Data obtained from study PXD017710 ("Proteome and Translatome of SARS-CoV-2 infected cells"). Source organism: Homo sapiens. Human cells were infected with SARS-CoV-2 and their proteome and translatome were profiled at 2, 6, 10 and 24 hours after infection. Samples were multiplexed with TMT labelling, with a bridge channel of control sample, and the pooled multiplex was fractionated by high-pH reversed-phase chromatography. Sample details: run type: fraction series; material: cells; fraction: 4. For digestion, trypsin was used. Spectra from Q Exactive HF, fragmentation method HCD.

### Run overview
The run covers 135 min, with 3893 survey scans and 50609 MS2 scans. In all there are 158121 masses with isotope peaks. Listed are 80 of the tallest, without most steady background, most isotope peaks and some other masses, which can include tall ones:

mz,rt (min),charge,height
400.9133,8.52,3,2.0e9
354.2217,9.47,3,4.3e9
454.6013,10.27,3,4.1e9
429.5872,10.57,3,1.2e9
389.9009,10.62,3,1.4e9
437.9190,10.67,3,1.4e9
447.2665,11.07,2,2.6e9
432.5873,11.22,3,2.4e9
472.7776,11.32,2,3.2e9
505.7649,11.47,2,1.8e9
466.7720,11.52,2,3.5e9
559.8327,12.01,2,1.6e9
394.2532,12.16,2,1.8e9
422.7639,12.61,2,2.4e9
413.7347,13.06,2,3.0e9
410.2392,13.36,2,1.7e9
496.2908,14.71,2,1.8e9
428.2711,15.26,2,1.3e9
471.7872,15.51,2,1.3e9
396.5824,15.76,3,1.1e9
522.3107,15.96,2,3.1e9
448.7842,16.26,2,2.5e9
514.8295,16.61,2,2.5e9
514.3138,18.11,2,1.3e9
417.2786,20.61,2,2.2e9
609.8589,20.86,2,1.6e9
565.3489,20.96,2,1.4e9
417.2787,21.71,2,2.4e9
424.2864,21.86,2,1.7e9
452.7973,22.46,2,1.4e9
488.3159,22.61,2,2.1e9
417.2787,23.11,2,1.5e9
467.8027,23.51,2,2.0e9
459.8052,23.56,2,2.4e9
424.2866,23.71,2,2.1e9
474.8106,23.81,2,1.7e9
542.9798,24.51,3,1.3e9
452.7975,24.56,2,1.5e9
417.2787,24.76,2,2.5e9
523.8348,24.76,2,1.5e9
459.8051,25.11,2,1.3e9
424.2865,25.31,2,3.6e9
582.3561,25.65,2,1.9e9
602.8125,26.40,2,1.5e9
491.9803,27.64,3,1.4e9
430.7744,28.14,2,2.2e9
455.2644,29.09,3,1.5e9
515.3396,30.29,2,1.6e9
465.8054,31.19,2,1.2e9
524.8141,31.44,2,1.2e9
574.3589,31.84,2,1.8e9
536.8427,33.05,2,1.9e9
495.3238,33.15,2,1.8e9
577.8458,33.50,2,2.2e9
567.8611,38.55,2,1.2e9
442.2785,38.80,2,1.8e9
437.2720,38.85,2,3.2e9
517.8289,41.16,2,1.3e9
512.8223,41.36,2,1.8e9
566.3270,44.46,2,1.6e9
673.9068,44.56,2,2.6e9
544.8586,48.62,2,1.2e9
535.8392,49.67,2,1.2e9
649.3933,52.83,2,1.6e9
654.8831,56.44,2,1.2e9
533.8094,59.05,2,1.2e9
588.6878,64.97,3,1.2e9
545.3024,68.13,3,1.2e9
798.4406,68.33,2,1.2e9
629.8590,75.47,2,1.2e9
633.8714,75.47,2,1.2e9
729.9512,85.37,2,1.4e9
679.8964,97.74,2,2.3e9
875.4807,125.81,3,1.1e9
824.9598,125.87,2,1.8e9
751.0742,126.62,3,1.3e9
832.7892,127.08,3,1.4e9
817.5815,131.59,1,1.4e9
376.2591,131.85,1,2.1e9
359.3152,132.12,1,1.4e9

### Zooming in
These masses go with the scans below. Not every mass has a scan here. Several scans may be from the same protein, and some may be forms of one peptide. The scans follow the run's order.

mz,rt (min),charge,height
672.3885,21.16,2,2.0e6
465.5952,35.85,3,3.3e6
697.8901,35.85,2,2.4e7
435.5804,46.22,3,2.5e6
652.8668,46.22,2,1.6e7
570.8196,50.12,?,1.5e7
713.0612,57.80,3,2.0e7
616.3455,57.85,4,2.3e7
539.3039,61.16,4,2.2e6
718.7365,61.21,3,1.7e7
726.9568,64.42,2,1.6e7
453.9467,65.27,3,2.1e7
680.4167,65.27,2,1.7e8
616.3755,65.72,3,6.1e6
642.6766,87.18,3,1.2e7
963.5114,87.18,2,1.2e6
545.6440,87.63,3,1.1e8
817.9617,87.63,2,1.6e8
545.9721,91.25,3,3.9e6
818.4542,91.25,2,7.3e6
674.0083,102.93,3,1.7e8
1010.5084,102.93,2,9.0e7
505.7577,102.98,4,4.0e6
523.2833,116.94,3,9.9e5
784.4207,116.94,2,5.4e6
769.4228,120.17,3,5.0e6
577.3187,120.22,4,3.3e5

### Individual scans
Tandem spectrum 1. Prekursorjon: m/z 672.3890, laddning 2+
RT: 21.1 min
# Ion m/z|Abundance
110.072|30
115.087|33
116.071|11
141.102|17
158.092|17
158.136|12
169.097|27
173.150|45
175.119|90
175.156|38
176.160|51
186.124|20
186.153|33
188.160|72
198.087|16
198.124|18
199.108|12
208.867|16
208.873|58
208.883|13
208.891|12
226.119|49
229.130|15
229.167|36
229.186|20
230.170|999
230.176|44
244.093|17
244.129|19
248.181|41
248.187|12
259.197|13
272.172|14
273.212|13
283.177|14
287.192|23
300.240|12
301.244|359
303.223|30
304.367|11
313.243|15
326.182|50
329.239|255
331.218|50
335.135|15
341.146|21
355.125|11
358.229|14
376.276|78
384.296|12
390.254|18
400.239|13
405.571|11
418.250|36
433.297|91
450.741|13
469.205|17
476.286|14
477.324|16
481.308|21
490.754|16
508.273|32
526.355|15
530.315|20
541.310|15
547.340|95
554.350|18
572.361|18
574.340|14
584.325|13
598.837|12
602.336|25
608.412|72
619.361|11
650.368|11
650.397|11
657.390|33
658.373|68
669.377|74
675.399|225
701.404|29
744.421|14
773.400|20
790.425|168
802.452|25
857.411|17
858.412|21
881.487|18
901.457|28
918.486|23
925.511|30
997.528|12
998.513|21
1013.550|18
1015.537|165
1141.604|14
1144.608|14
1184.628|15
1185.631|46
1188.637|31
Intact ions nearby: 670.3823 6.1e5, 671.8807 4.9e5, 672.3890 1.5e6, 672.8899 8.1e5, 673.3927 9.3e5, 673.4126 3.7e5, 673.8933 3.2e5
First choice: (tmt)-VPQN(deam)QNGK(tmt)
ID confidence: 0.99
Runners-up: none in contention
Protein: Nucleolin (NCL, P19338)
Labelled peaks: 230.170 -> intact tag; 301.244 -> a1+; 329.239 -> b1+; 675.399 -> y4+; 790.425 -> y5+; 1015.537 -> y7+; 547.340 -> y3+; 433.297 -> y2+; 376.276 -> y1+; 669.377 -> b4+; 658.373 -> y4-NH3+; 657.390 -> y4-H2O+; 508.273 -> y7++; 901.457 -> y6-NH3+; 918.486 -> y6+; 998.513 -> y7-NH3+; 341.146 -> int(PQN(deam)); 530.315 -> y3-NH3+; 773.400 -> y5-NH3+; 554.350 -> b3+; 469.205 -> int(PQN(deam)Q); 526.355 -> a3+

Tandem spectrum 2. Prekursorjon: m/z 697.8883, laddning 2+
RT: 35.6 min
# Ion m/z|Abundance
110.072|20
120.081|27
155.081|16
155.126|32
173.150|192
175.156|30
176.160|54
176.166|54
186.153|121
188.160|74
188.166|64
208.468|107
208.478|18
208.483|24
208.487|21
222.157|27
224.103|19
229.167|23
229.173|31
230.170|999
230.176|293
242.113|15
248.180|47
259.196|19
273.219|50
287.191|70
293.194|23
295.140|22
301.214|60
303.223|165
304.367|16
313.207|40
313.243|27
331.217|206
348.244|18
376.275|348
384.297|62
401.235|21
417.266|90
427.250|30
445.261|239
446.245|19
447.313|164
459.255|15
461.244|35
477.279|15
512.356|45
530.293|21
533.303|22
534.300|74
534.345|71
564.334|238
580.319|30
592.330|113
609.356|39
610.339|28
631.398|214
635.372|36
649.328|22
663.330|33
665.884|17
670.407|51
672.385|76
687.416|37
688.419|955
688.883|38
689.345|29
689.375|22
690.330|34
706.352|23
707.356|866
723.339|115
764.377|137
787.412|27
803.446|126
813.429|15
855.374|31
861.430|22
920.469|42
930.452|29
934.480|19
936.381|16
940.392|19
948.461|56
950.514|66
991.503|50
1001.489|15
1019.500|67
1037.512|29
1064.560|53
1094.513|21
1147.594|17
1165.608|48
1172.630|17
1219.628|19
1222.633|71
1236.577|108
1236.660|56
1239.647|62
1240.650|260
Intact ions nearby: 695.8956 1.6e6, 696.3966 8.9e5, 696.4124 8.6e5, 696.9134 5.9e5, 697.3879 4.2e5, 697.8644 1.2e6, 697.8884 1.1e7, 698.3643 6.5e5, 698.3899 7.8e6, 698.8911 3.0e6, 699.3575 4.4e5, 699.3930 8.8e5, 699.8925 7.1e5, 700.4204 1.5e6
First choice: (tmt)-TNFDGPSAK(tmt)
ID confidence: 0.99
Runners-up: none in contention
Protein: EKC/KEOPS complex subunit GON7 (GON7, Q9BXV9)
Labelled peaks: 230.170 -> intact tag; 688.419 -> y5+; 707.356 -> b4+; 376.275 -> y1+; 445.261 -> b2+; 564.334 -> a3+; 631.398 -> y4+; 331.217 -> b1+; 303.223 -> a1+; 447.313 -> y2+; 764.377 -> b5+; 803.446 -> y6+; 592.330 -> b3+; 417.266 -> a2+; 534.345 -> y3+; 1019.500 -> b8+; 950.514 -> y7+; 948.461 -> b7+; 1064.560 -> y8+; 670.407 -> y5-H2O+; 991.503 -> a8+; 920.469 -> a7+; 688.883 -> precursor-H2O++; 690.330 -> b4-NH3+; 427.250 -> b2-H2O+; 689.345 -> b4-H2O+; 930.452 -> b7-H2O+; 120.081 -> immonium F; 689.375 -> precursor-NH3++; 861.430 -> b6+; 224.103 -> int(GPS-H2O); 155.081 -> int(GP); 1001.489 -> b8-H2O+; 242.113 -> int(GPS)

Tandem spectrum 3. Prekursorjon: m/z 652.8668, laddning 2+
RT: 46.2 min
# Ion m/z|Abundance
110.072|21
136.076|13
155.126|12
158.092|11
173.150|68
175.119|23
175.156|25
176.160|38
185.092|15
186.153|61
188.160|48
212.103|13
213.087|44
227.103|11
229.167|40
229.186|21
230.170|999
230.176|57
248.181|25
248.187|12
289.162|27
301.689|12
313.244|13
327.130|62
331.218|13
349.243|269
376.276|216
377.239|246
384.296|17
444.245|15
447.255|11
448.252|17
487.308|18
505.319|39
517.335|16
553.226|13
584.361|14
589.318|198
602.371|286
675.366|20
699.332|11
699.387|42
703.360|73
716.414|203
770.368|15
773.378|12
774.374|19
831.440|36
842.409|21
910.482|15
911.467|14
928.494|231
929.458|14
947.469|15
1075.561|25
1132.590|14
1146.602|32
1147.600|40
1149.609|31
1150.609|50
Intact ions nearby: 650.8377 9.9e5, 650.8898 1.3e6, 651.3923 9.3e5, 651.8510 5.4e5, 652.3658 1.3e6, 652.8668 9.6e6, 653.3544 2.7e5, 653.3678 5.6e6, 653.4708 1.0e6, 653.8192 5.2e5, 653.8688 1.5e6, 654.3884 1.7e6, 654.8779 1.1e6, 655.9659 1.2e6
First choice: (tmt)-FPDNPEK(tmt)
ID confidence: 0.99
Runners-up: none in contention
Protein: Beta-catenin-like protein 1 (CTNNBL1, Q8WYA6)
Labelled peaks: 230.170 -> intact tag; 602.371 -> y3+; 349.243 -> a1+; 377.239 -> b1+; 928.494 -> y6+; 376.276 -> y1+; 716.414 -> y4+; 589.318 -> b3+; 703.360 -> b4+; 327.130 -> int(PDN); 213.087 -> int(PD); 699.387 -> y4-NH3+; 505.319 -> y2+; 831.440 -> y5+; 675.366 -> a4+; 487.308 -> y2-H2O+; 910.482 -> y6-H2O+; 185.092 -> int(PD-CO); 584.361 -> y3-H2O+; 911.467 -> y6-NH3+; 929.458 -> b6+; 212.103 -> int(NP); 553.226 -> int(PDNPE); 227.103 -> int(PE)

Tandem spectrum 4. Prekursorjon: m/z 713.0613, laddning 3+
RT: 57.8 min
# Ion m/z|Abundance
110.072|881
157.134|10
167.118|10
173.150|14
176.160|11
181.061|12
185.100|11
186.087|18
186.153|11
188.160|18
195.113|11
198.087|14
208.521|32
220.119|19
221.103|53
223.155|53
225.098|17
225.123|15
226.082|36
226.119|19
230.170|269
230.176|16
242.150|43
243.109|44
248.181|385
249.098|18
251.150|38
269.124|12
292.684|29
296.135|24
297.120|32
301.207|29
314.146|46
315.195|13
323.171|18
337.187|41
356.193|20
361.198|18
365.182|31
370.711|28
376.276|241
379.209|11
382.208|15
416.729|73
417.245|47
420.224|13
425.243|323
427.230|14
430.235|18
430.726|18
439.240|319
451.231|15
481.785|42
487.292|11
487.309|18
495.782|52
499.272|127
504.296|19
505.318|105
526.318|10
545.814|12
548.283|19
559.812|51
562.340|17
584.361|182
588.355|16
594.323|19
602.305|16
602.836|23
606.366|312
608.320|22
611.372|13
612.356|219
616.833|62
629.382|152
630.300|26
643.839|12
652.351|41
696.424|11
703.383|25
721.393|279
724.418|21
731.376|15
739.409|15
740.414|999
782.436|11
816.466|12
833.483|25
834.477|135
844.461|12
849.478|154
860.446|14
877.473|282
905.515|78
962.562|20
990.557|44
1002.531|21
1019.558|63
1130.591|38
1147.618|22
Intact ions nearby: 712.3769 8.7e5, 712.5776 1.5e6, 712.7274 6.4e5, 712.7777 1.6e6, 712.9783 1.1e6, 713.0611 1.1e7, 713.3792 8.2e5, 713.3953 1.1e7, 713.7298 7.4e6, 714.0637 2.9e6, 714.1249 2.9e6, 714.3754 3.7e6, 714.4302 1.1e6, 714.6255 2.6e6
First choice: (tmt)-QASIQ(-nh3)HIQNAIDTEK(tmt)
ID confidence: 0.70
Runners-up: (tmt)-Q(-nh3)ASIQHIQNAIDTEK(tmt) (0.05)
The site of the modification is ambiguous.
Protein: ATP synthase peripheral stalk subunit b, mitochondrial (ATP5PB, P24539), if the peptide is right
Labelled peaks (top candidate): 740.414 -> b5+; 110.072 -> immonium H; 439.240 -> b6++; 606.366 -> y3+; 877.473 -> b6+; 721.393 -> y4+; 230.170 -> intact tag; 376.276 -> y1+; 612.356 -> b4-NH3+; 849.478 -> a6+; 629.382 -> b4+; 834.477 -> y5+; 499.272 -> b3-NH3+; 505.318 -> y2+; 905.515 -> y6+; 1019.558 -> y7+; 616.833 -> b9++; 221.103 -> int(Q(-nh3)H-CO); 223.155 -> int(HI-CO); 495.782 -> b7++; 559.812 -> b8++; 314.146 -> int(QNA); 243.109 -> int(QN); 990.557 -> b7+; 242.150 -> int(IQ); 652.351 -> b10++; 1130.591 -> y8-NH3+; 251.150 -> int(HI); 703.383 -> y4-H2O+; 608.320 -> b9-NH3++; 1147.618 -> y8+; 1002.531 -> y7-NH3+; 962.562 -> a7+; 356.193 -> int(IQN); 430.726 -> b6-NH3++; 487.309 -> y2-H2O+; 249.098 -> int(Q(-nh3)H); 361.198 -> y4++; 430.235 -> b6-H2O++; 186.087 -> int(NA); 588.355 -> y3-H2O+; 225.123 -> int(IQ(-nh3)); 427.230 -> int(IQNA); 860.446 -> b6-NH3+; 611.372 -> b4-H2O+; 643.839 -> b10-NH3++; 816.466 -> y5-H2O+; 379.209 -> int(HIQ)

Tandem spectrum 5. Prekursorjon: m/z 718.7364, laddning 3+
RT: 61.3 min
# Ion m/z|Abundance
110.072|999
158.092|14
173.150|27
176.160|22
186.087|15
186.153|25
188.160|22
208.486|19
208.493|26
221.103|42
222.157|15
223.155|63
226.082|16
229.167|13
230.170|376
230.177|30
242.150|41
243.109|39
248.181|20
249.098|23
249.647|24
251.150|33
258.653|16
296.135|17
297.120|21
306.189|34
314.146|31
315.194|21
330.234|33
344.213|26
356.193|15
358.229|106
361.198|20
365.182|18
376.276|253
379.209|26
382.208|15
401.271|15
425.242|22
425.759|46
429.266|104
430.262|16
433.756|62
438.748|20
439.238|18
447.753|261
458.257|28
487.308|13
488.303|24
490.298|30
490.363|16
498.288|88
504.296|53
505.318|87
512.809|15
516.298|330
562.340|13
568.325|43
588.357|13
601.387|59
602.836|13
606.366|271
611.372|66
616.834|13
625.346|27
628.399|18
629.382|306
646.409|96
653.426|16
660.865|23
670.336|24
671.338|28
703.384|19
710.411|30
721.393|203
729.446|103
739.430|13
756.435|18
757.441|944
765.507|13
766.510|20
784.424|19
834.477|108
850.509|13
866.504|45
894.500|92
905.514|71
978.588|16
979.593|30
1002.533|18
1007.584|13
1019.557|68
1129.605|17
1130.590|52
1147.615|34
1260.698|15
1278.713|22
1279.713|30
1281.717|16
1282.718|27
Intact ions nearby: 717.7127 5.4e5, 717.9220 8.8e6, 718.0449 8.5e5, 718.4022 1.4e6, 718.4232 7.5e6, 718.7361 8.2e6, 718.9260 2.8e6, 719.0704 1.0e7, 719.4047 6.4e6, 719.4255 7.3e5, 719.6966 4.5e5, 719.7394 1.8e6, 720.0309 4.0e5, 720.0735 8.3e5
First choice: (tmt)-QASIQHIQNAIDTEK(tmt)
ID confidence: 0.99
Runners-up: none in contention
Protein: ATP synthase peripheral stalk subunit b, mitochondrial (ATP5PB, P24539)
Labelled peaks: 110.072 -> immonium H; 757.441 -> b5+; 230.170 -> intact tag; 516.298 -> b3+; 629.382 -> b4+; 606.366 -> y3+; 447.753 -> b6++; 376.276 -> y1+; 721.393 -> y4+; 834.477 -> y5+; 358.229 -> b1+; 429.266 -> b2+; 729.446 -> a5+; 894.500 -> b6+; 498.288 -> b3-H2O+; 505.318 -> y2+; 905.514 -> y6+; 1019.557 -> y7+; 611.372 -> b4-H2O+; 223.155 -> int(HI-CO); 601.387 -> a4+; 504.296 -> b7++; 1130.590 -> y8-NH3+; 866.504 -> a6+; 568.325 -> b8++; 242.150 -> int(IQ); 243.109 -> int(QN); 1147.615 -> y8+; 251.150 -> int(HI); 330.234 -> a1+; 314.146 -> int(QNA); 979.593 -> a7+; 625.346 -> b9++; 379.209 -> int(IQH); 488.303 -> a3+; 660.865 -> b10++; 361.198 -> y4++; 438.748 -> b6-H2O++; 703.384 -> y4-H2O+; 439.238 -> b6-NH3++; 1002.533 -> y7-NH3+; 1129.605 -> y8-H2O+; 186.087 -> int(NA); 401.271 -> a2+; 1260.698 -> y9+; 356.193 -> int(IQN); 158.092 -> int(NA-CO); 1007.584 -> b7+; 487.308 -> y2-H2O+; 616.834 -> b9-NH3++; 739.430 -> b5-H2O+; 588.357 -> y3-H2O+

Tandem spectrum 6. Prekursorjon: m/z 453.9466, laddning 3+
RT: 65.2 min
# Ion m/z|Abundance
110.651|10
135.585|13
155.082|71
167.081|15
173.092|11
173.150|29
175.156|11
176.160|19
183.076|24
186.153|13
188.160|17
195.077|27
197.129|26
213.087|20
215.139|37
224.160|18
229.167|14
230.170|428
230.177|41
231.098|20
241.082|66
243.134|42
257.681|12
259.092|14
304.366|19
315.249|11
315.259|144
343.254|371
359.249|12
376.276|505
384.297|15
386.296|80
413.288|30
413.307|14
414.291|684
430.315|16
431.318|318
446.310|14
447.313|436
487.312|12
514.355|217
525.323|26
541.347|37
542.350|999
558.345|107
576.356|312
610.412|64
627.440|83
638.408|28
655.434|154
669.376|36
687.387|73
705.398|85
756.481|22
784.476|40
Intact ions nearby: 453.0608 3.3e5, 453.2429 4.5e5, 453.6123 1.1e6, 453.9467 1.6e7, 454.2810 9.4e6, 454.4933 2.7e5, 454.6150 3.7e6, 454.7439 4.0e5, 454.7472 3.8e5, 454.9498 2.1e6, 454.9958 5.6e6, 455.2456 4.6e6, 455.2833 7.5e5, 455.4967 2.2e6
First choice: (tmt)-LAQLEEAK(tmt)
ID confidence: 0.99
Runners-up: none in contention
Protein: ATP synthase peripheral stalk subunit b, mitochondrial (ATP5PB, P24539)
Labelled peaks: 542.350 -> b3+; 414.291 -> b2+; 376.276 -> y1+; 447.313 -> y2+; 230.170 -> intact tag; 343.254 -> b1+; 576.356 -> y3+; 514.355 -> a3+; 655.434 -> b4+; 315.259 -> a1+; 558.345 -> y3-H2O+; 705.398 -> y4+; 627.440 -> a4+; 386.296 -> a2+; 687.387 -> y4-H2O+; 241.082 -> int(EE-H2O); 243.134 -> int(LE); 784.476 -> b5+; 215.139 -> int(LE-CO); 638.408 -> b4-NH3+; 525.323 -> b3-NH3+; 756.481 -> a5+; 231.098 -> int(EE-CO); 224.160 -> y2++; 259.092 -> int(EE); 359.249 -> y1-NH3+

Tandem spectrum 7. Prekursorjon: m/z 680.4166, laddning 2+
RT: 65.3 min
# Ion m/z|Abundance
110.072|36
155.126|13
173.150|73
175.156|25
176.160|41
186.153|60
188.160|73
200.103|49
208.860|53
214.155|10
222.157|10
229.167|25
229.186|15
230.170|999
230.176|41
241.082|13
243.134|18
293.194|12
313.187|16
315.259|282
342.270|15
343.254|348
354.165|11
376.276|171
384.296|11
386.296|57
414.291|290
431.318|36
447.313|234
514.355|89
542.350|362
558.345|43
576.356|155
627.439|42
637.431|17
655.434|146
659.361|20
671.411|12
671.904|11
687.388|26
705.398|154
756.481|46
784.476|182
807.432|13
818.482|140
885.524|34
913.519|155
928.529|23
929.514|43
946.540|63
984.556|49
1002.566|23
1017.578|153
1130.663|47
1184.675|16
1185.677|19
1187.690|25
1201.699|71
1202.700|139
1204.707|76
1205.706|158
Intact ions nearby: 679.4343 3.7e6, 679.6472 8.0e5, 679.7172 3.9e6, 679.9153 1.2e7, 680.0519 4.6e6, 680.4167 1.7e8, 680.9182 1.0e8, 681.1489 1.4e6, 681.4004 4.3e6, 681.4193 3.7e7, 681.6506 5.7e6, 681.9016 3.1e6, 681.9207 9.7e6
The same neutral mass as scan 6, in a different charge state and at about the same time. The peaks in common include that scan's b2+, b3+, b4+, b5+, y1+, y2+, y3+ and y4+.
First choice: (tmt)-LAQLEEAK(tmt)
ID confidence: 0.99
Runners-up: none in contention
Protein: ATP synthase peripheral stalk subunit b, mitochondrial (ATP5PB, P24539)
Labelled peaks: 230.170 -> intact tag; 542.350 -> b3+; 343.254 -> b1+; 414.291 -> b2+; 315.259 -> a1+; 447.313 -> y2+; 784.476 -> b5+; 376.276 -> y1+; 576.356 -> y3+; 913.519 -> b6+; 705.398 -> y4+; 1017.578 -> y7+; 655.434 -> b4+; 818.482 -> y5+; 514.355 -> a3+; 946.540 -> y6+; 386.296 -> a2+; 984.556 -> b7+; 200.103 -> int(AQ); 756.481 -> a5+; 558.345 -> y3-H2O+; 929.514 -> y6-NH3+; 627.439 -> a4+; 885.524 -> a6+; 687.388 -> y4-H2O+; 928.529 -> y6-H2O+; 243.134 -> int(LE); 313.187 -> int(AQL); 671.411 -> precursor-H2O++; 671.904 -> precursor-NH3++

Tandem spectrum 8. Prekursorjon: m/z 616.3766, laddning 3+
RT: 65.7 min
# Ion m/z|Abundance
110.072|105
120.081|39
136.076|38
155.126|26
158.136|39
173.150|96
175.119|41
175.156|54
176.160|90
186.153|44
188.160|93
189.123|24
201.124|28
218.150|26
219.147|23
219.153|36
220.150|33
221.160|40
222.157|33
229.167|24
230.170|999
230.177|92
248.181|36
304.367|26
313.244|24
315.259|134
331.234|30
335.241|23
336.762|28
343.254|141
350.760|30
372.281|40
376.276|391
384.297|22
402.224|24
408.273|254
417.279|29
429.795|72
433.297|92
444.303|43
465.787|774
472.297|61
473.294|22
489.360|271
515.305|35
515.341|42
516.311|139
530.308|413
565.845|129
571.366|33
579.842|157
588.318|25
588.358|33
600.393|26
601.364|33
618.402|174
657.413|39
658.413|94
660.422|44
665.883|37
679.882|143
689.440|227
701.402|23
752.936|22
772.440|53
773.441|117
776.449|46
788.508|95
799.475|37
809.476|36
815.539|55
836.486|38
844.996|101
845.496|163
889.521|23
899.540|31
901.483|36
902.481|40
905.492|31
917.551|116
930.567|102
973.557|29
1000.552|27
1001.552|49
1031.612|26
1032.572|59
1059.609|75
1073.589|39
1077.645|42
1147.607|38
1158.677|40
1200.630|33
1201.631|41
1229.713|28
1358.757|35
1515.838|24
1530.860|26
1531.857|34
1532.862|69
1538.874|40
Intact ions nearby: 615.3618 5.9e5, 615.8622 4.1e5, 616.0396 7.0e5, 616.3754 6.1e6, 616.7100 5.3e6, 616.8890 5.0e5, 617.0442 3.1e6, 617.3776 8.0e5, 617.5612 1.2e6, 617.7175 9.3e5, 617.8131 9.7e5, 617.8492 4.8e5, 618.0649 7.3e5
First choice: (tmt)-LK(tmt)DDEVAQ(deam)LK(tmt)
ID confidence: 0.99
Runners-up: none in contention
Protein: L-lactate dehydrogenase B chain (LDHB, P07195)
Labelled peaks: 230.170 -> intact tag; 465.787 -> b4++; 530.308 -> b5++; 376.276 -> y1+; 489.360 -> y2+; 408.273 -> b3++; 689.440 -> y4+; 618.402 -> y3+; 579.842 -> b6++; 679.882 -> b8++; 343.254 -> b1+; 315.259 -> a1+; 917.551 -> y6+; 930.567 -> b4+; 788.508 -> y5+; 1059.609 -> b5+; 1032.572 -> y7+; 815.539 -> b3+; 1158.677 -> b6+; 1147.607 -> y8+; 1358.757 -> b8+; 899.540 -> y6-H2O+; 350.760 -> b2++; 1229.713 -> b7+; 1031.612 -> a5+; 600.393 -> y3-H2O+; 588.318 -> int(K(tmt)DD); 752.936 -> y9++; 473.294 -> int(K(tmt)D)

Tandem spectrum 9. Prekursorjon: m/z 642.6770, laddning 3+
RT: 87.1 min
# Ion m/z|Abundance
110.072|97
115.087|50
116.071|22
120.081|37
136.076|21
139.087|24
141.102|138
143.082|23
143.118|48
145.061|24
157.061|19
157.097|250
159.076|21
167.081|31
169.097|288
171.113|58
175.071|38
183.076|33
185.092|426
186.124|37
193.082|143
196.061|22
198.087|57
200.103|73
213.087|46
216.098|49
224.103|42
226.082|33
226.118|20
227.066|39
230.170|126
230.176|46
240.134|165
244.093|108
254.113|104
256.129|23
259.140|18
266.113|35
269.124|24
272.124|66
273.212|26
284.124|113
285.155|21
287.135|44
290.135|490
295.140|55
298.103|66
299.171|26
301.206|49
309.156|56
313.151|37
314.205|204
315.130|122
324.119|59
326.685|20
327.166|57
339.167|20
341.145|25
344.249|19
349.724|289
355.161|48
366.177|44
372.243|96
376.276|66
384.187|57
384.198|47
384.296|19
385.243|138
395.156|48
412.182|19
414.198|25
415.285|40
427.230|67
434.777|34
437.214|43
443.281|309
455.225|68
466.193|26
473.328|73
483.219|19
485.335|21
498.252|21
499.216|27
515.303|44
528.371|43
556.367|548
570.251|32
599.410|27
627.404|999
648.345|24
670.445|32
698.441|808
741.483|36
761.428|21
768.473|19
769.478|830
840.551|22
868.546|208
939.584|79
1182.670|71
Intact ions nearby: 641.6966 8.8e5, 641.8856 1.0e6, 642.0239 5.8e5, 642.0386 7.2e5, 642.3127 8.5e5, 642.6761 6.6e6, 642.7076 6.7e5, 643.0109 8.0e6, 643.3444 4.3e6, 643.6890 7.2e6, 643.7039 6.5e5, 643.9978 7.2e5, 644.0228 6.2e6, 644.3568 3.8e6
First choice: (tmt)-AAALAAAVAQDPAASGAPSS
ID confidence: 0.99
Runners-up: none in contention
Protein: Large ribosomal subunit protein mL64 (GADD45GIP1, Q8TAE8)
Labelled peaks: 627.404 -> b5+; 769.478 -> b7+; 698.441 -> b6+; 556.367 -> b4+; 290.135 -> y3+; 185.092 -> int(PS); 443.281 -> b3+; 169.097 -> int(PA); 157.097 -> int(PS-CO); 868.546 -> b8+; 240.134 -> int(PAA); 193.082 -> y2+; 141.102 -> int(PA-CO); 230.170 -> intact tag; 315.130 -> int(AQD); 284.124 -> int(DPA); 244.093 -> int(QD); 372.243 -> b2+; 939.584 -> b9+; 200.103 -> int(AQ); 1182.670 -> b11+; 455.225 -> int(PAASGA); 272.124 -> y3-H2O+; 171.113 -> int(AV); 198.087 -> int(ASG-H2O); 327.166 -> int(PAAS); 384.187 -> int(PAASG); 115.087 -> int(AA-CO); 216.098 -> int(ASG); 301.206 -> b1+; 143.118 -> int(AV-CO); 355.161 -> int(DPAA); 213.087 -> int(DP); 287.135 -> int(AASG); 528.371 -> a4+; 415.285 -> a3+; 175.071 -> y2-H2O+; 313.151 -> int(SGAP); 741.483 -> a7+; 670.445 -> a6+; 167.081 -> int(PS-H2O); 599.410 -> a5+; 273.212 -> a1+; 299.171 -> int(VAQ); 341.145 -> int(QDP); 414.198 -> int(VAQD); 145.061 -> int(SG); 143.082 -> int(AA); 256.129 -> int(APS); 840.551 -> a8+; 159.076 -> int(AS); 226.118 -> int(GAP); 412.182 -> int(AQDP); 344.249 -> a2+

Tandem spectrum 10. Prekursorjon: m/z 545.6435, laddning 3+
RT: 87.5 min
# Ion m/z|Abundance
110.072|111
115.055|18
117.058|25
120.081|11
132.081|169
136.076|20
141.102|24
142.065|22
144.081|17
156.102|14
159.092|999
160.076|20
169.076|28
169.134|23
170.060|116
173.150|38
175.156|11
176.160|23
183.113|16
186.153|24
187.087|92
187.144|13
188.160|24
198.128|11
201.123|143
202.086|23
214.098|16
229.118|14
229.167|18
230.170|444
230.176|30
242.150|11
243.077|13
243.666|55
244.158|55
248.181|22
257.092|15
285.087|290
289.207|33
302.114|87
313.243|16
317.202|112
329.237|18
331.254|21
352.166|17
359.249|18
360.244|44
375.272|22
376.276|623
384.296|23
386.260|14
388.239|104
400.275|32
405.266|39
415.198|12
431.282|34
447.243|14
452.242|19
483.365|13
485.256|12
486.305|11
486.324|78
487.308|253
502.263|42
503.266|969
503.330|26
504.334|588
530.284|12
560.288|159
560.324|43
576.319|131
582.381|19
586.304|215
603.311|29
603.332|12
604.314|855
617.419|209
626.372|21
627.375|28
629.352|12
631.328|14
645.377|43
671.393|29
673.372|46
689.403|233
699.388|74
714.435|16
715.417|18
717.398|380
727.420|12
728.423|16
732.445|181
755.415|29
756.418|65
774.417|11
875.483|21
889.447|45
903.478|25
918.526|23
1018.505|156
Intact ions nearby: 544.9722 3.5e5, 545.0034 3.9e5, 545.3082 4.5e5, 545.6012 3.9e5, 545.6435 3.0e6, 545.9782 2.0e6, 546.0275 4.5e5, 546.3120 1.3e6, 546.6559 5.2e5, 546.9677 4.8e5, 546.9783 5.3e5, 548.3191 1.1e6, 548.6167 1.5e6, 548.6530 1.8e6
First choice: (tmt)-SADTLWDIQK(tmt)
ID confidence: 0.99
Runners-up: none in contention
Protein: L-lactate dehydrogenase B chain (LDHB, P07195)
Labelled peaks: 159.092 -> immonium W; 503.266 -> b3+; 604.314 -> b4+; 376.276 -> y1+; 504.334 -> y2+; 230.170 -> intact tag; 717.398 -> b5+; 487.308 -> y2-NH3+; 689.403 -> a5+; 586.304 -> b4-H2O+; 617.419 -> y3+; 732.445 -> y4+; 1018.505 -> b7+; 201.123 -> int(DI-CO); 576.319 -> a4+; 317.202 -> b1+; 388.239 -> b2+; 302.114 -> int(WD); 486.324 -> y2-H2O+; 699.388 -> b5-H2O+; 244.158 -> y2-NH3++; 360.244 -> a2+; 289.207 -> a1+; 903.478 -> b6+; 918.526 -> y5+; 875.483 -> a6+; 359.249 -> y1-NH3+; 715.417 -> y4-NH3+; 714.435 -> y4-H2O+; 229.118 -> int(DI); 415.198 -> int(LWD); 485.256 -> b3-H2O+; 242.150 -> int(IQ)

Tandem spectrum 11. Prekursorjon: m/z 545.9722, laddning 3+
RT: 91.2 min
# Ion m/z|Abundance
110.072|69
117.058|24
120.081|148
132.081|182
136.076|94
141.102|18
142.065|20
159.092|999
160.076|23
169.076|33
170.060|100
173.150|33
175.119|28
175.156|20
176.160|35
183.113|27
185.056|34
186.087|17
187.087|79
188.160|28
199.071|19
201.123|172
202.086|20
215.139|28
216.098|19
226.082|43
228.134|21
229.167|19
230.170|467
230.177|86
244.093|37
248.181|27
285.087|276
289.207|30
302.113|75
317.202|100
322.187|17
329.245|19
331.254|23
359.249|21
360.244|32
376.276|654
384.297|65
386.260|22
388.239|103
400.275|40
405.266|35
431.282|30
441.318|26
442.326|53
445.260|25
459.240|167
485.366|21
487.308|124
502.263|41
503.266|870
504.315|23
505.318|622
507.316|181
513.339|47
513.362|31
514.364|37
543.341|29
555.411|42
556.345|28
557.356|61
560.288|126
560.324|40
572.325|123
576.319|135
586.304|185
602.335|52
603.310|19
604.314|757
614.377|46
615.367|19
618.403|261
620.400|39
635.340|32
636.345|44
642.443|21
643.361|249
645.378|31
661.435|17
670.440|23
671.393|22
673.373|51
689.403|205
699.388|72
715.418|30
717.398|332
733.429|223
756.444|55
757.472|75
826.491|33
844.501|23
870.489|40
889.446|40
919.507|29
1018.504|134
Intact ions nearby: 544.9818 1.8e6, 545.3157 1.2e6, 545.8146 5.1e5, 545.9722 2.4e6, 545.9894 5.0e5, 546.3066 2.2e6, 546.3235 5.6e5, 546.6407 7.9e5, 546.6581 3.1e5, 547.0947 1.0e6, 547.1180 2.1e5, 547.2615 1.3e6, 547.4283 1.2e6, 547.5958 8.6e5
Against scan 10, this peptide measures about 0.99 Da heavier. The peaks in common include scan 10's b1+, b2+, b3+, b4+, b5+, b7+ and y1+. Moved by the same mass: that scan's y2+ to 505.318, y3+ to 618.403, y4+ to 733.429, y5+ to 919.507.
First choice: (tmt)-SADTLWDIQ(deam)K(tmt)
ID confidence: 0.99
Runners-up: none in contention
Protein: L-lactate dehydrogenase B chain (LDHB, P07195)
Labelled peaks: 159.092 -> immonium W; 503.266 -> b3+; 604.314 -> b4+; 376.276 -> y1+; 505.318 -> y2+; 230.170 -> intact tag; 717.398 -> b5+; 618.403 -> y3+; 733.429 -> y4+; 689.403 -> a5+; 586.304 -> b4-H2O+; 576.319 -> a4+; 1018.504 -> b7+; 487.308 -> y2-H2O+; 388.239 -> b2+; 317.202 -> b1+; 302.113 -> int(WD); 699.388 -> b5-H2O+; 360.244 -> a2+; 289.207 -> a1+; 715.418 -> y4-H2O+; 919.507 -> y5+; 215.139 -> int(TL); 359.249 -> y1-NH3+

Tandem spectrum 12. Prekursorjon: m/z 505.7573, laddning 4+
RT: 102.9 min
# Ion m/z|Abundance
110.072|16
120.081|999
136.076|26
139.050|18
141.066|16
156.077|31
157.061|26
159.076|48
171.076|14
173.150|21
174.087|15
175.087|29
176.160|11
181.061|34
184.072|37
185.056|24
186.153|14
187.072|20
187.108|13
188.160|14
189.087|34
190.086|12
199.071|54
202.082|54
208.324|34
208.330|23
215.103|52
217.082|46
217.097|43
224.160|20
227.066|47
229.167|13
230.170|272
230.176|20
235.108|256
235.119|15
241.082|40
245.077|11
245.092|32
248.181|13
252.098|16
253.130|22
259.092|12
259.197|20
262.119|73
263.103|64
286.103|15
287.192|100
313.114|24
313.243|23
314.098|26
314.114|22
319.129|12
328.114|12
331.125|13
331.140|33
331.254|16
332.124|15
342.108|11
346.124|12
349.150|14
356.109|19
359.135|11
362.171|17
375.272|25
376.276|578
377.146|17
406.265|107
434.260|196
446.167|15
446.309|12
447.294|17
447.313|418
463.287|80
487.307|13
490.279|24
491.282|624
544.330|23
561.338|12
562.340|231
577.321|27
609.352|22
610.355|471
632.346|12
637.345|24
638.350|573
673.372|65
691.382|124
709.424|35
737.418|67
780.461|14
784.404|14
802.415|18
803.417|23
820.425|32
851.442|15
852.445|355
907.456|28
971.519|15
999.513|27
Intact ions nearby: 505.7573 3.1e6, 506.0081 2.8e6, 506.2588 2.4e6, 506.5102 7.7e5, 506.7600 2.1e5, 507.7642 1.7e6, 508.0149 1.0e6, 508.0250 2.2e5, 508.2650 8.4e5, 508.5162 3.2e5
First choice: (tmt)-GFGFVDFNSEEDAK(tmt)
ID confidence: 0.99
Runners-up: none in contention
Protein: Nucleolin (NCL, P19338)
Labelled peaks: 120.081 -> immonium F; 491.282 -> b3+; 376.276 -> y1+; 638.350 -> b4+; 610.355 -> a4+; 447.313 -> y2+; 852.445 -> b6+; 230.170 -> intact tag; 235.108 -> int(DF-CO); 562.340 -> y3+; 434.260 -> b2+; 691.382 -> y4+; 406.265 -> a2+; 287.192 -> b1+; 463.287 -> a3+; 262.119 -> int(FN); 737.418 -> b5+; 673.372 -> y4-H2O+; 263.103 -> int(DF); 199.071 -> int(SE-H2O); 202.082 -> int(NS); 215.103 -> int(VD); 159.076 -> int(DA-CO); 227.066 -> int(ED-H2O); 217.082 -> int(SE); 241.082 -> int(EE-H2O); 184.072 -> int(NS-H2O); 709.424 -> a5+; 189.087 -> int(SE-CO); 331.140 -> int(FNS-H2O); 820.425 -> y5+; 907.456 -> y6+; 999.513 -> b7+; 313.114 -> int(NSE-H2O); 544.330 -> y3-H2O+; 187.072 -> int(DA); 259.197 -> a1+; 224.160 -> y2++; 802.415 -> y5-H2O+; 377.146 -> int(DFN); 362.171 -> int(FVD); 971.519 -> a7+; 174.087 -> int(NS-CO); 349.150 -> int(FNS); 331.125 -> int(NSE); 187.108 -> int(VD-CO); 259.092 -> int(EE); 346.124 -> int(SEE); 328.114 -> int(SEE-H2O); 245.077 -> int(ED)

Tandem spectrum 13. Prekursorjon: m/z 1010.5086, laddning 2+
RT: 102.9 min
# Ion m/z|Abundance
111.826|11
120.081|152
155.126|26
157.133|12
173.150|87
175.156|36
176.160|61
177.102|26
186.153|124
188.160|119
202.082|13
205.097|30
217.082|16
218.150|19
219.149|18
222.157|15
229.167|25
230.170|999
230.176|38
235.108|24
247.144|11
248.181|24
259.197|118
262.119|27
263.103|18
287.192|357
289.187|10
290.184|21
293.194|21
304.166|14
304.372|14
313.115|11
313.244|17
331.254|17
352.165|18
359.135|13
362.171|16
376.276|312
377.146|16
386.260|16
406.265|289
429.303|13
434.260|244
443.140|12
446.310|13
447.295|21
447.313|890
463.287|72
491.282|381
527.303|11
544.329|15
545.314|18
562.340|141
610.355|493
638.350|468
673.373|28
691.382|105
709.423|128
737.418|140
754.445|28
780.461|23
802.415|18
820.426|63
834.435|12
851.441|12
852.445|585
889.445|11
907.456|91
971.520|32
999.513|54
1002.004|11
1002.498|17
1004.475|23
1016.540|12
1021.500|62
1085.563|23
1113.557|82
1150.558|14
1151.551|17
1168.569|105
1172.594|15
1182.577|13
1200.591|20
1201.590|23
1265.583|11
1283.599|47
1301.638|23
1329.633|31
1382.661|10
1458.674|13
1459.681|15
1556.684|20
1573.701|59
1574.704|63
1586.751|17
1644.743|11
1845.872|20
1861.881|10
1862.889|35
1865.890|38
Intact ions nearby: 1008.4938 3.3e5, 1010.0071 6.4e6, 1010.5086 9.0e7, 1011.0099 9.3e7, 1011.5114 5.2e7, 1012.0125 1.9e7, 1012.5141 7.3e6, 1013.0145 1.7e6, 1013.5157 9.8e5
The same neutral mass as scan 12, at another charge and at about the same time. Shared peaks include scan 12's b6+, b7+, y1+, y2+, y3+, y4+, y5+ and y6+.
First choice: (tmt)-GFGFVDFNSEEDAK(tmt)
ID confidence: 0.99
Runners-up: none in contention
Protein: Nucleolin (NCL, P19338)
Labelled peaks: 230.170 -> intact tag; 447.313 -> y2+; 852.445 -> b6+; 610.355 -> a4+; 638.350 -> b4+; 491.282 -> b3+; 287.192 -> b1+; 376.276 -> y1+; 406.265 -> a2+; 434.260 -> b2+; 120.081 -> immonium F; 562.340 -> y3+; 737.418 -> b5+; 709.423 -> a5+; 259.197 -> a1+; 1168.569 -> y8+; 691.382 -> y4+; 907.456 -> y6+; 1113.557 -> b8+; 463.287 -> a3+; 820.426 -> y5+; 1574.704 -> b12+ isotope; 1021.500 -> y7+; 1573.701 -> b12+; 999.513 -> b7+; 1283.599 -> y9+; 971.520 -> a7+; 1329.633 -> b10+; 205.097 -> int(FG); 673.373 -> y4-H2O+; 262.119 -> int(FN); 177.102 -> int(FG-CO); 235.108 -> int(DF-CO); 1201.590 -> b9+ isotope; 1301.638 -> a10+; 1004.475 -> y7-NH3+; 1085.563 -> a8+; 1200.591 -> b9+; 1556.684 -> b12-NH3+; 352.165 -> int(FGF); 802.415 -> y5-H2O+; 263.103 -> int(DF); 219.149 -> int(FV-CO); 545.314 -> y3-NH3+; 1586.751 -> y12+; 1151.551 -> y8-NH3+; 217.082 -> int(SE); 377.146 -> int(DFN); 362.171 -> int(FVD); 544.329 -> y3-H2O+; 1459.681 -> b11+ isotope; 1172.594 -> a9+; 1150.558 -> y8-H2O+; 304.166 -> int(GFV); 1458.674 -> b11+; 1182.577 -> b9-H2O+; 202.082 -> int(NS); 429.303 -> y2-H2O+; 834.435 -> b6-H2O+; 1265.583 -> y9-H2O+; 247.144 -> int(FV); 889.445 -> y6-H2O+; 1644.743 -> b13+; 1382.661 -> y10+

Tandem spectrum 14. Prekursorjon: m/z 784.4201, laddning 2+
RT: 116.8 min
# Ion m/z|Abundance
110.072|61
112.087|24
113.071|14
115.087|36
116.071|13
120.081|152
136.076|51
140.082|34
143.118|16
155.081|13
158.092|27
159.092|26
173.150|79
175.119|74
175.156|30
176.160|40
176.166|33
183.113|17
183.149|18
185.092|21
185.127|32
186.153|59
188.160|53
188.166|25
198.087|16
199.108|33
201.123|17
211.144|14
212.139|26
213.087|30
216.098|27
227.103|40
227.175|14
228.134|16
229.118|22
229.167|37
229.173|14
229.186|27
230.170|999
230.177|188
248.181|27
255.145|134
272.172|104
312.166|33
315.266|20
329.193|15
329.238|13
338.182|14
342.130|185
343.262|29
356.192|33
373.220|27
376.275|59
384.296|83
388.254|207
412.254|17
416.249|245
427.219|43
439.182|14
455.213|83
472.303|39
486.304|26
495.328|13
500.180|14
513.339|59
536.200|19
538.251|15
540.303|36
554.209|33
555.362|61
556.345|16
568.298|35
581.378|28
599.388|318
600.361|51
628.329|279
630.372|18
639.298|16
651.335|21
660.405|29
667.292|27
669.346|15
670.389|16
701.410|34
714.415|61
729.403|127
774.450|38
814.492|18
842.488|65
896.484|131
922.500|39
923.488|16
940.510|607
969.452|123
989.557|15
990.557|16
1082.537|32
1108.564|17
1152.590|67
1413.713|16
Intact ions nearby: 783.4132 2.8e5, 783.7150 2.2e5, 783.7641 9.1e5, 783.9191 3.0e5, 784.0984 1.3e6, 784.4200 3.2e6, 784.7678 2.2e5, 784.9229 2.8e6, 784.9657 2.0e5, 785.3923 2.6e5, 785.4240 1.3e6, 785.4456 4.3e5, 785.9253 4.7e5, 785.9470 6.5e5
First choice: (tmt)-WPDPEDLLTPR
ID confidence: 0.99
Runners-up: none in contention
Protein: Large ribosomal subunit protein mL64 (GADD45GIP1, Q8TAE8)
Labelled peaks: 230.170 -> intact tag; 940.510 -> y8+; 599.388 -> y5+; 628.329 -> b3+; 416.249 -> b1+; 388.254 -> a1+; 342.130 -> int(DPE); 255.145 -> y2-NH3+; 969.452 -> b6+; 272.172 -> y2+; 455.213 -> int(PEDL); 175.119 -> y1+; 1152.590 -> y10+; 714.415 -> y6+; 922.500 -> y8-H2O+; 568.298 -> int(PEDLL); 554.209 -> int(PDPED); 356.192 -> y3-NH3+; 1082.537 -> b7+; 581.378 -> y5-H2O+; 158.092 -> y1-NH3+; 667.292 -> int(PDPEDL); 373.220 -> y3+; 159.092 -> immonium W; 486.304 -> y4+; 112.087 -> immonium R-NH3; 923.488 -> y8-NH3+; 669.346 -> int(PEDLLT); 439.182 -> int(PDPE)

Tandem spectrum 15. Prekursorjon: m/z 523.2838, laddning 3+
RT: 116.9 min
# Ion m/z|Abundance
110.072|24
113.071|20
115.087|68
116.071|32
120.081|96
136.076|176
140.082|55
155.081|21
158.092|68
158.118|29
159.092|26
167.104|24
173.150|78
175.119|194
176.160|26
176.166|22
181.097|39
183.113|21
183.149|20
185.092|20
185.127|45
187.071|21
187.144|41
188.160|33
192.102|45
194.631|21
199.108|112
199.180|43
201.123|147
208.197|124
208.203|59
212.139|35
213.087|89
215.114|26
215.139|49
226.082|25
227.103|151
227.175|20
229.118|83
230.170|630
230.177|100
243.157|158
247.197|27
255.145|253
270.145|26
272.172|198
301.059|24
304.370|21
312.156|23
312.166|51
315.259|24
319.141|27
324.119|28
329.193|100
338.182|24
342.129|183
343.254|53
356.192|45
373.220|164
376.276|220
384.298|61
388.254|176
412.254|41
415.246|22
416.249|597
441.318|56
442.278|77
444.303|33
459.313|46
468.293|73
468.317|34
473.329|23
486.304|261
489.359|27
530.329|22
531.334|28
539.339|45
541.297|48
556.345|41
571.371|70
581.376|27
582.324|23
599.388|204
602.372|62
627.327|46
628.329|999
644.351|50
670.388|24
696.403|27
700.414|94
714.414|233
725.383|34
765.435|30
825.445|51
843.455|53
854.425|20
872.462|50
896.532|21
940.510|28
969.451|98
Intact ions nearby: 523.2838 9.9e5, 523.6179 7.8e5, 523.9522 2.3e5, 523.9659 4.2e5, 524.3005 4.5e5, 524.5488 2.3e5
The same neutral mass as scan 14, at another charge and at about the same time. Shared peaks include that scan's b6+, y1+, y2+, y3+, y4+, y5+, y6+ and y8+.
First choice: (tmt)-WPDPEDLLTPR
ID confidence: 0.99
Runners-up: none in contention
Protein: Large ribosomal subunit protein mL64 (GADD45GIP1, Q8TAE8)
Labelled peaks: 628.329 -> b3+; 230.170 -> intact tag; 416.249 -> b1+; 486.304 -> y4+; 255.145 -> y2-NH3+; 714.414 -> y6+; 599.388 -> y5+; 272.172 -> y2+; 175.119 -> y1+; 342.129 -> int(DPE); 388.254 -> a1+; 373.220 -> y3+; 227.103 -> int(PE); 201.123 -> int(DL-CO); 199.108 -> int(TP); 969.451 -> b6+; 213.087 -> int(PD); 229.118 -> int(DL); 468.293 -> y4-H2O+; 158.092 -> y1-NH3+; 843.455 -> y7+; 825.445 -> y7-H2O+; 215.139 -> int(LT); 356.192 -> y3-NH3+; 199.180 -> int(LL-CO); 187.144 -> int(LT-CO); 181.097 -> int(TP-H2O); 725.383 -> b4+; 324.119 -> int(DPE-H2O); 940.510 -> y8+; 581.376 -> y5-H2O+; 696.403 -> y6-H2O+; 159.092 -> immonium W; 227.175 -> int(LL); 185.092 -> int(PD-CO); 854.425 -> b5+

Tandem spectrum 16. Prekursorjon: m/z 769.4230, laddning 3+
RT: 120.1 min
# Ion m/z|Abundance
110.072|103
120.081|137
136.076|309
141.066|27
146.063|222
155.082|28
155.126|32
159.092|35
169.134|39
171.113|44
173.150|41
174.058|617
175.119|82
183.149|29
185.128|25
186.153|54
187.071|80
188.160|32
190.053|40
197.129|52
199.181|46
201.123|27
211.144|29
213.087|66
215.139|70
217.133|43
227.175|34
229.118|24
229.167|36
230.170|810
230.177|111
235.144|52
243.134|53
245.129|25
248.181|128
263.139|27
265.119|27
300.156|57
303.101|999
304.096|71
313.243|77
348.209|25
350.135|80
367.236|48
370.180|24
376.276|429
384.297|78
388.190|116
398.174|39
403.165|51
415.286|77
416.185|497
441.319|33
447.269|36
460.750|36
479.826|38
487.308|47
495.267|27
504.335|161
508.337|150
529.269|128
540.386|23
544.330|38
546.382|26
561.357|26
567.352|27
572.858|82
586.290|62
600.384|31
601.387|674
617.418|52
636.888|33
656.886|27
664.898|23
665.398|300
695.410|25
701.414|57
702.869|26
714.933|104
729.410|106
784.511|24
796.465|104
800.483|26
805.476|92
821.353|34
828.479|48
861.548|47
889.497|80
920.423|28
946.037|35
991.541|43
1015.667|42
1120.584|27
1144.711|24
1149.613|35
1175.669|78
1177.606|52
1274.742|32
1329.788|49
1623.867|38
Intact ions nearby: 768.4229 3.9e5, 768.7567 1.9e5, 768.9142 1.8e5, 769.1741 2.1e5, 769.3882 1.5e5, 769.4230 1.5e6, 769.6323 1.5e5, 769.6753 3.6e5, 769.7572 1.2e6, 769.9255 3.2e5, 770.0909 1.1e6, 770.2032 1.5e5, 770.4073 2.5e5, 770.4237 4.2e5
First choice: (ac)-MELLGEYVGQEGK(tmt)PQK(tmt)
ID confidence: 0.99
Runners-up: none in contention
Protein: EKC/KEOPS complex subunit GON7 (GON7, Q9BXV9)
Labelled peaks: 303.101 -> b2+; 230.170 -> intact tag; 601.387 -> y3+; 174.058 -> b1+; 416.185 -> b3+; 376.276 -> y1+; 136.076 -> immonium Y; 665.398 -> y8++; 146.063 -> a1+; 504.335 -> y2+; 508.337 -> y5++; 529.269 -> b4+; 388.190 -> a3+; 714.933 -> y9++; 796.465 -> y10++; 572.858 -> y6++; 187.071 -> int(GE); 350.135 -> int(GEY); 889.497 -> y12++; 415.286 -> int(GK(tmt)); 215.139 -> int(EL-CO); 586.290 -> b5+; 300.156 -> int(LGE); 243.134 -> int(EL); 235.144 -> int(YV-CO); 1329.788 -> y8+; 487.308 -> y2-NH3+; 199.181 -> int(LL-CO); 171.113 -> int(LG); 1015.667 -> y5+; 398.174 -> b3-H2O+; 479.826 -> y4++; 544.330 -> int(EGK(tmt)); 946.037 -> y13++; 227.175 -> int(LL); 636.888 -> y7++; 656.886 -> y8-NH3++; 263.139 -> int(YV); 1144.711 -> y6+

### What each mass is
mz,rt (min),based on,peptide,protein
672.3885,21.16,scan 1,(tmt)-VPQN(deam)QNGK(tmt),NCL
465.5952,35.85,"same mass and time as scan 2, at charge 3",(tmt)-TNFDGPSAK(tmt),GON7
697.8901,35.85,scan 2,(tmt)-TNFDGPSAK(tmt),GON7
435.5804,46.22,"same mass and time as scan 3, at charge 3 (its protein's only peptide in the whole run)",(tmt)-FPDNPEK(tmt),CTNNBL1 (rests on one peptide)
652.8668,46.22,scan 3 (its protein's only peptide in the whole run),(tmt)-FPDNPEK(tmt),CTNNBL1 (rests on one peptide)
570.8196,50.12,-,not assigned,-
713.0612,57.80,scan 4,(tmt)-QASIQ(-nh3)HIQNAIDTEK(tmt) (uncertain),"ATP5PB, if the peptide is right"
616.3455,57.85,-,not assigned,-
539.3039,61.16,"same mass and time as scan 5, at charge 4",(tmt)-QASIQHIQNAIDTEK(tmt),ATP5PB
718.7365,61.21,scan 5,(tmt)-QASIQHIQNAIDTEK(tmt),ATP5PB
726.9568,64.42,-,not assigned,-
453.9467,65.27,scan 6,(tmt)-LAQLEEAK(tmt),ATP5PB
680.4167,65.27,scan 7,(tmt)-LAQLEEAK(tmt),ATP5PB
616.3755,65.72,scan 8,(tmt)-LK(tmt)DDEVAQ(deam)LK(tmt),LDHB
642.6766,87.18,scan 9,(tmt)-AAALAAAVAQDPAASGAPSS,GADD45GIP1
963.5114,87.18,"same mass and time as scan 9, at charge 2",(tmt)-AAALAAAVAQDPAASGAPSS,GADD45GIP1
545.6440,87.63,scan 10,(tmt)-SADTLWDIQK(tmt),LDHB
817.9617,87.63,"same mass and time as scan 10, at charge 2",(tmt)-SADTLWDIQK(tmt),LDHB
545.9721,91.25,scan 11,(tmt)-SADTLWDIQ(deam)K(tmt),LDHB
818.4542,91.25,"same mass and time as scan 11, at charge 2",(tmt)-SADTLWDIQ(deam)K(tmt),LDHB
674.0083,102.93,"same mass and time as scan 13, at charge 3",(tmt)-GFGFVDFNSEEDAK(tmt),NCL
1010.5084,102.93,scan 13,(tmt)-GFGFVDFNSEEDAK(tmt),NCL
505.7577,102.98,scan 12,(tmt)-GFGFVDFNSEEDAK(tmt),NCL
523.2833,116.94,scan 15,(tmt)-WPDPEDLLTPR,GADD45GIP1
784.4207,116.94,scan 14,(tmt)-WPDPEDLLTPR,GADD45GIP1
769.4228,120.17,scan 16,(ac)-MELLGEYVGQEGK(tmt)PQK(tmt),GON7
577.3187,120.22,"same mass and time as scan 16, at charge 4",(ac)-MELLGEYVGQEGK(tmt)PQK(tmt),GON7

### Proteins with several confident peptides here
- Scans 1, 12 and 13: 2 peptides of Nucleolin (NCL, P19338). These scans cover residues 514-521 and 611-624 of its 710 residues.
- Scans 2 and 16: 2 peptides of EKC/KEOPS complex subunit GON7 (GON7, Q9BXV9). These scans cover residues 1-16 and 86-94 of its 100 residues.
- Scans 5, 6 and 7: 2 peptides of ATP synthase peripheral stalk subunit b, mitochondrial (ATP5PB, P24539). These scans cover residues 132-154 of its 256 residues. Scan 4 may belong here too.
- Scans 8, 10 and 11: 2 peptides of L-lactate dehydrogenase B chain (LDHB, P07195). These scans cover residues 309-318 and 320-329 of its 334 residues.
- Scans 9, 14 and 15: 2 peptides of Large ribosomal subunit protein mL64 (GADD45GIP1, Q8TAE8). These scans cover residues 39-49 and 203-222 of its 222 residues.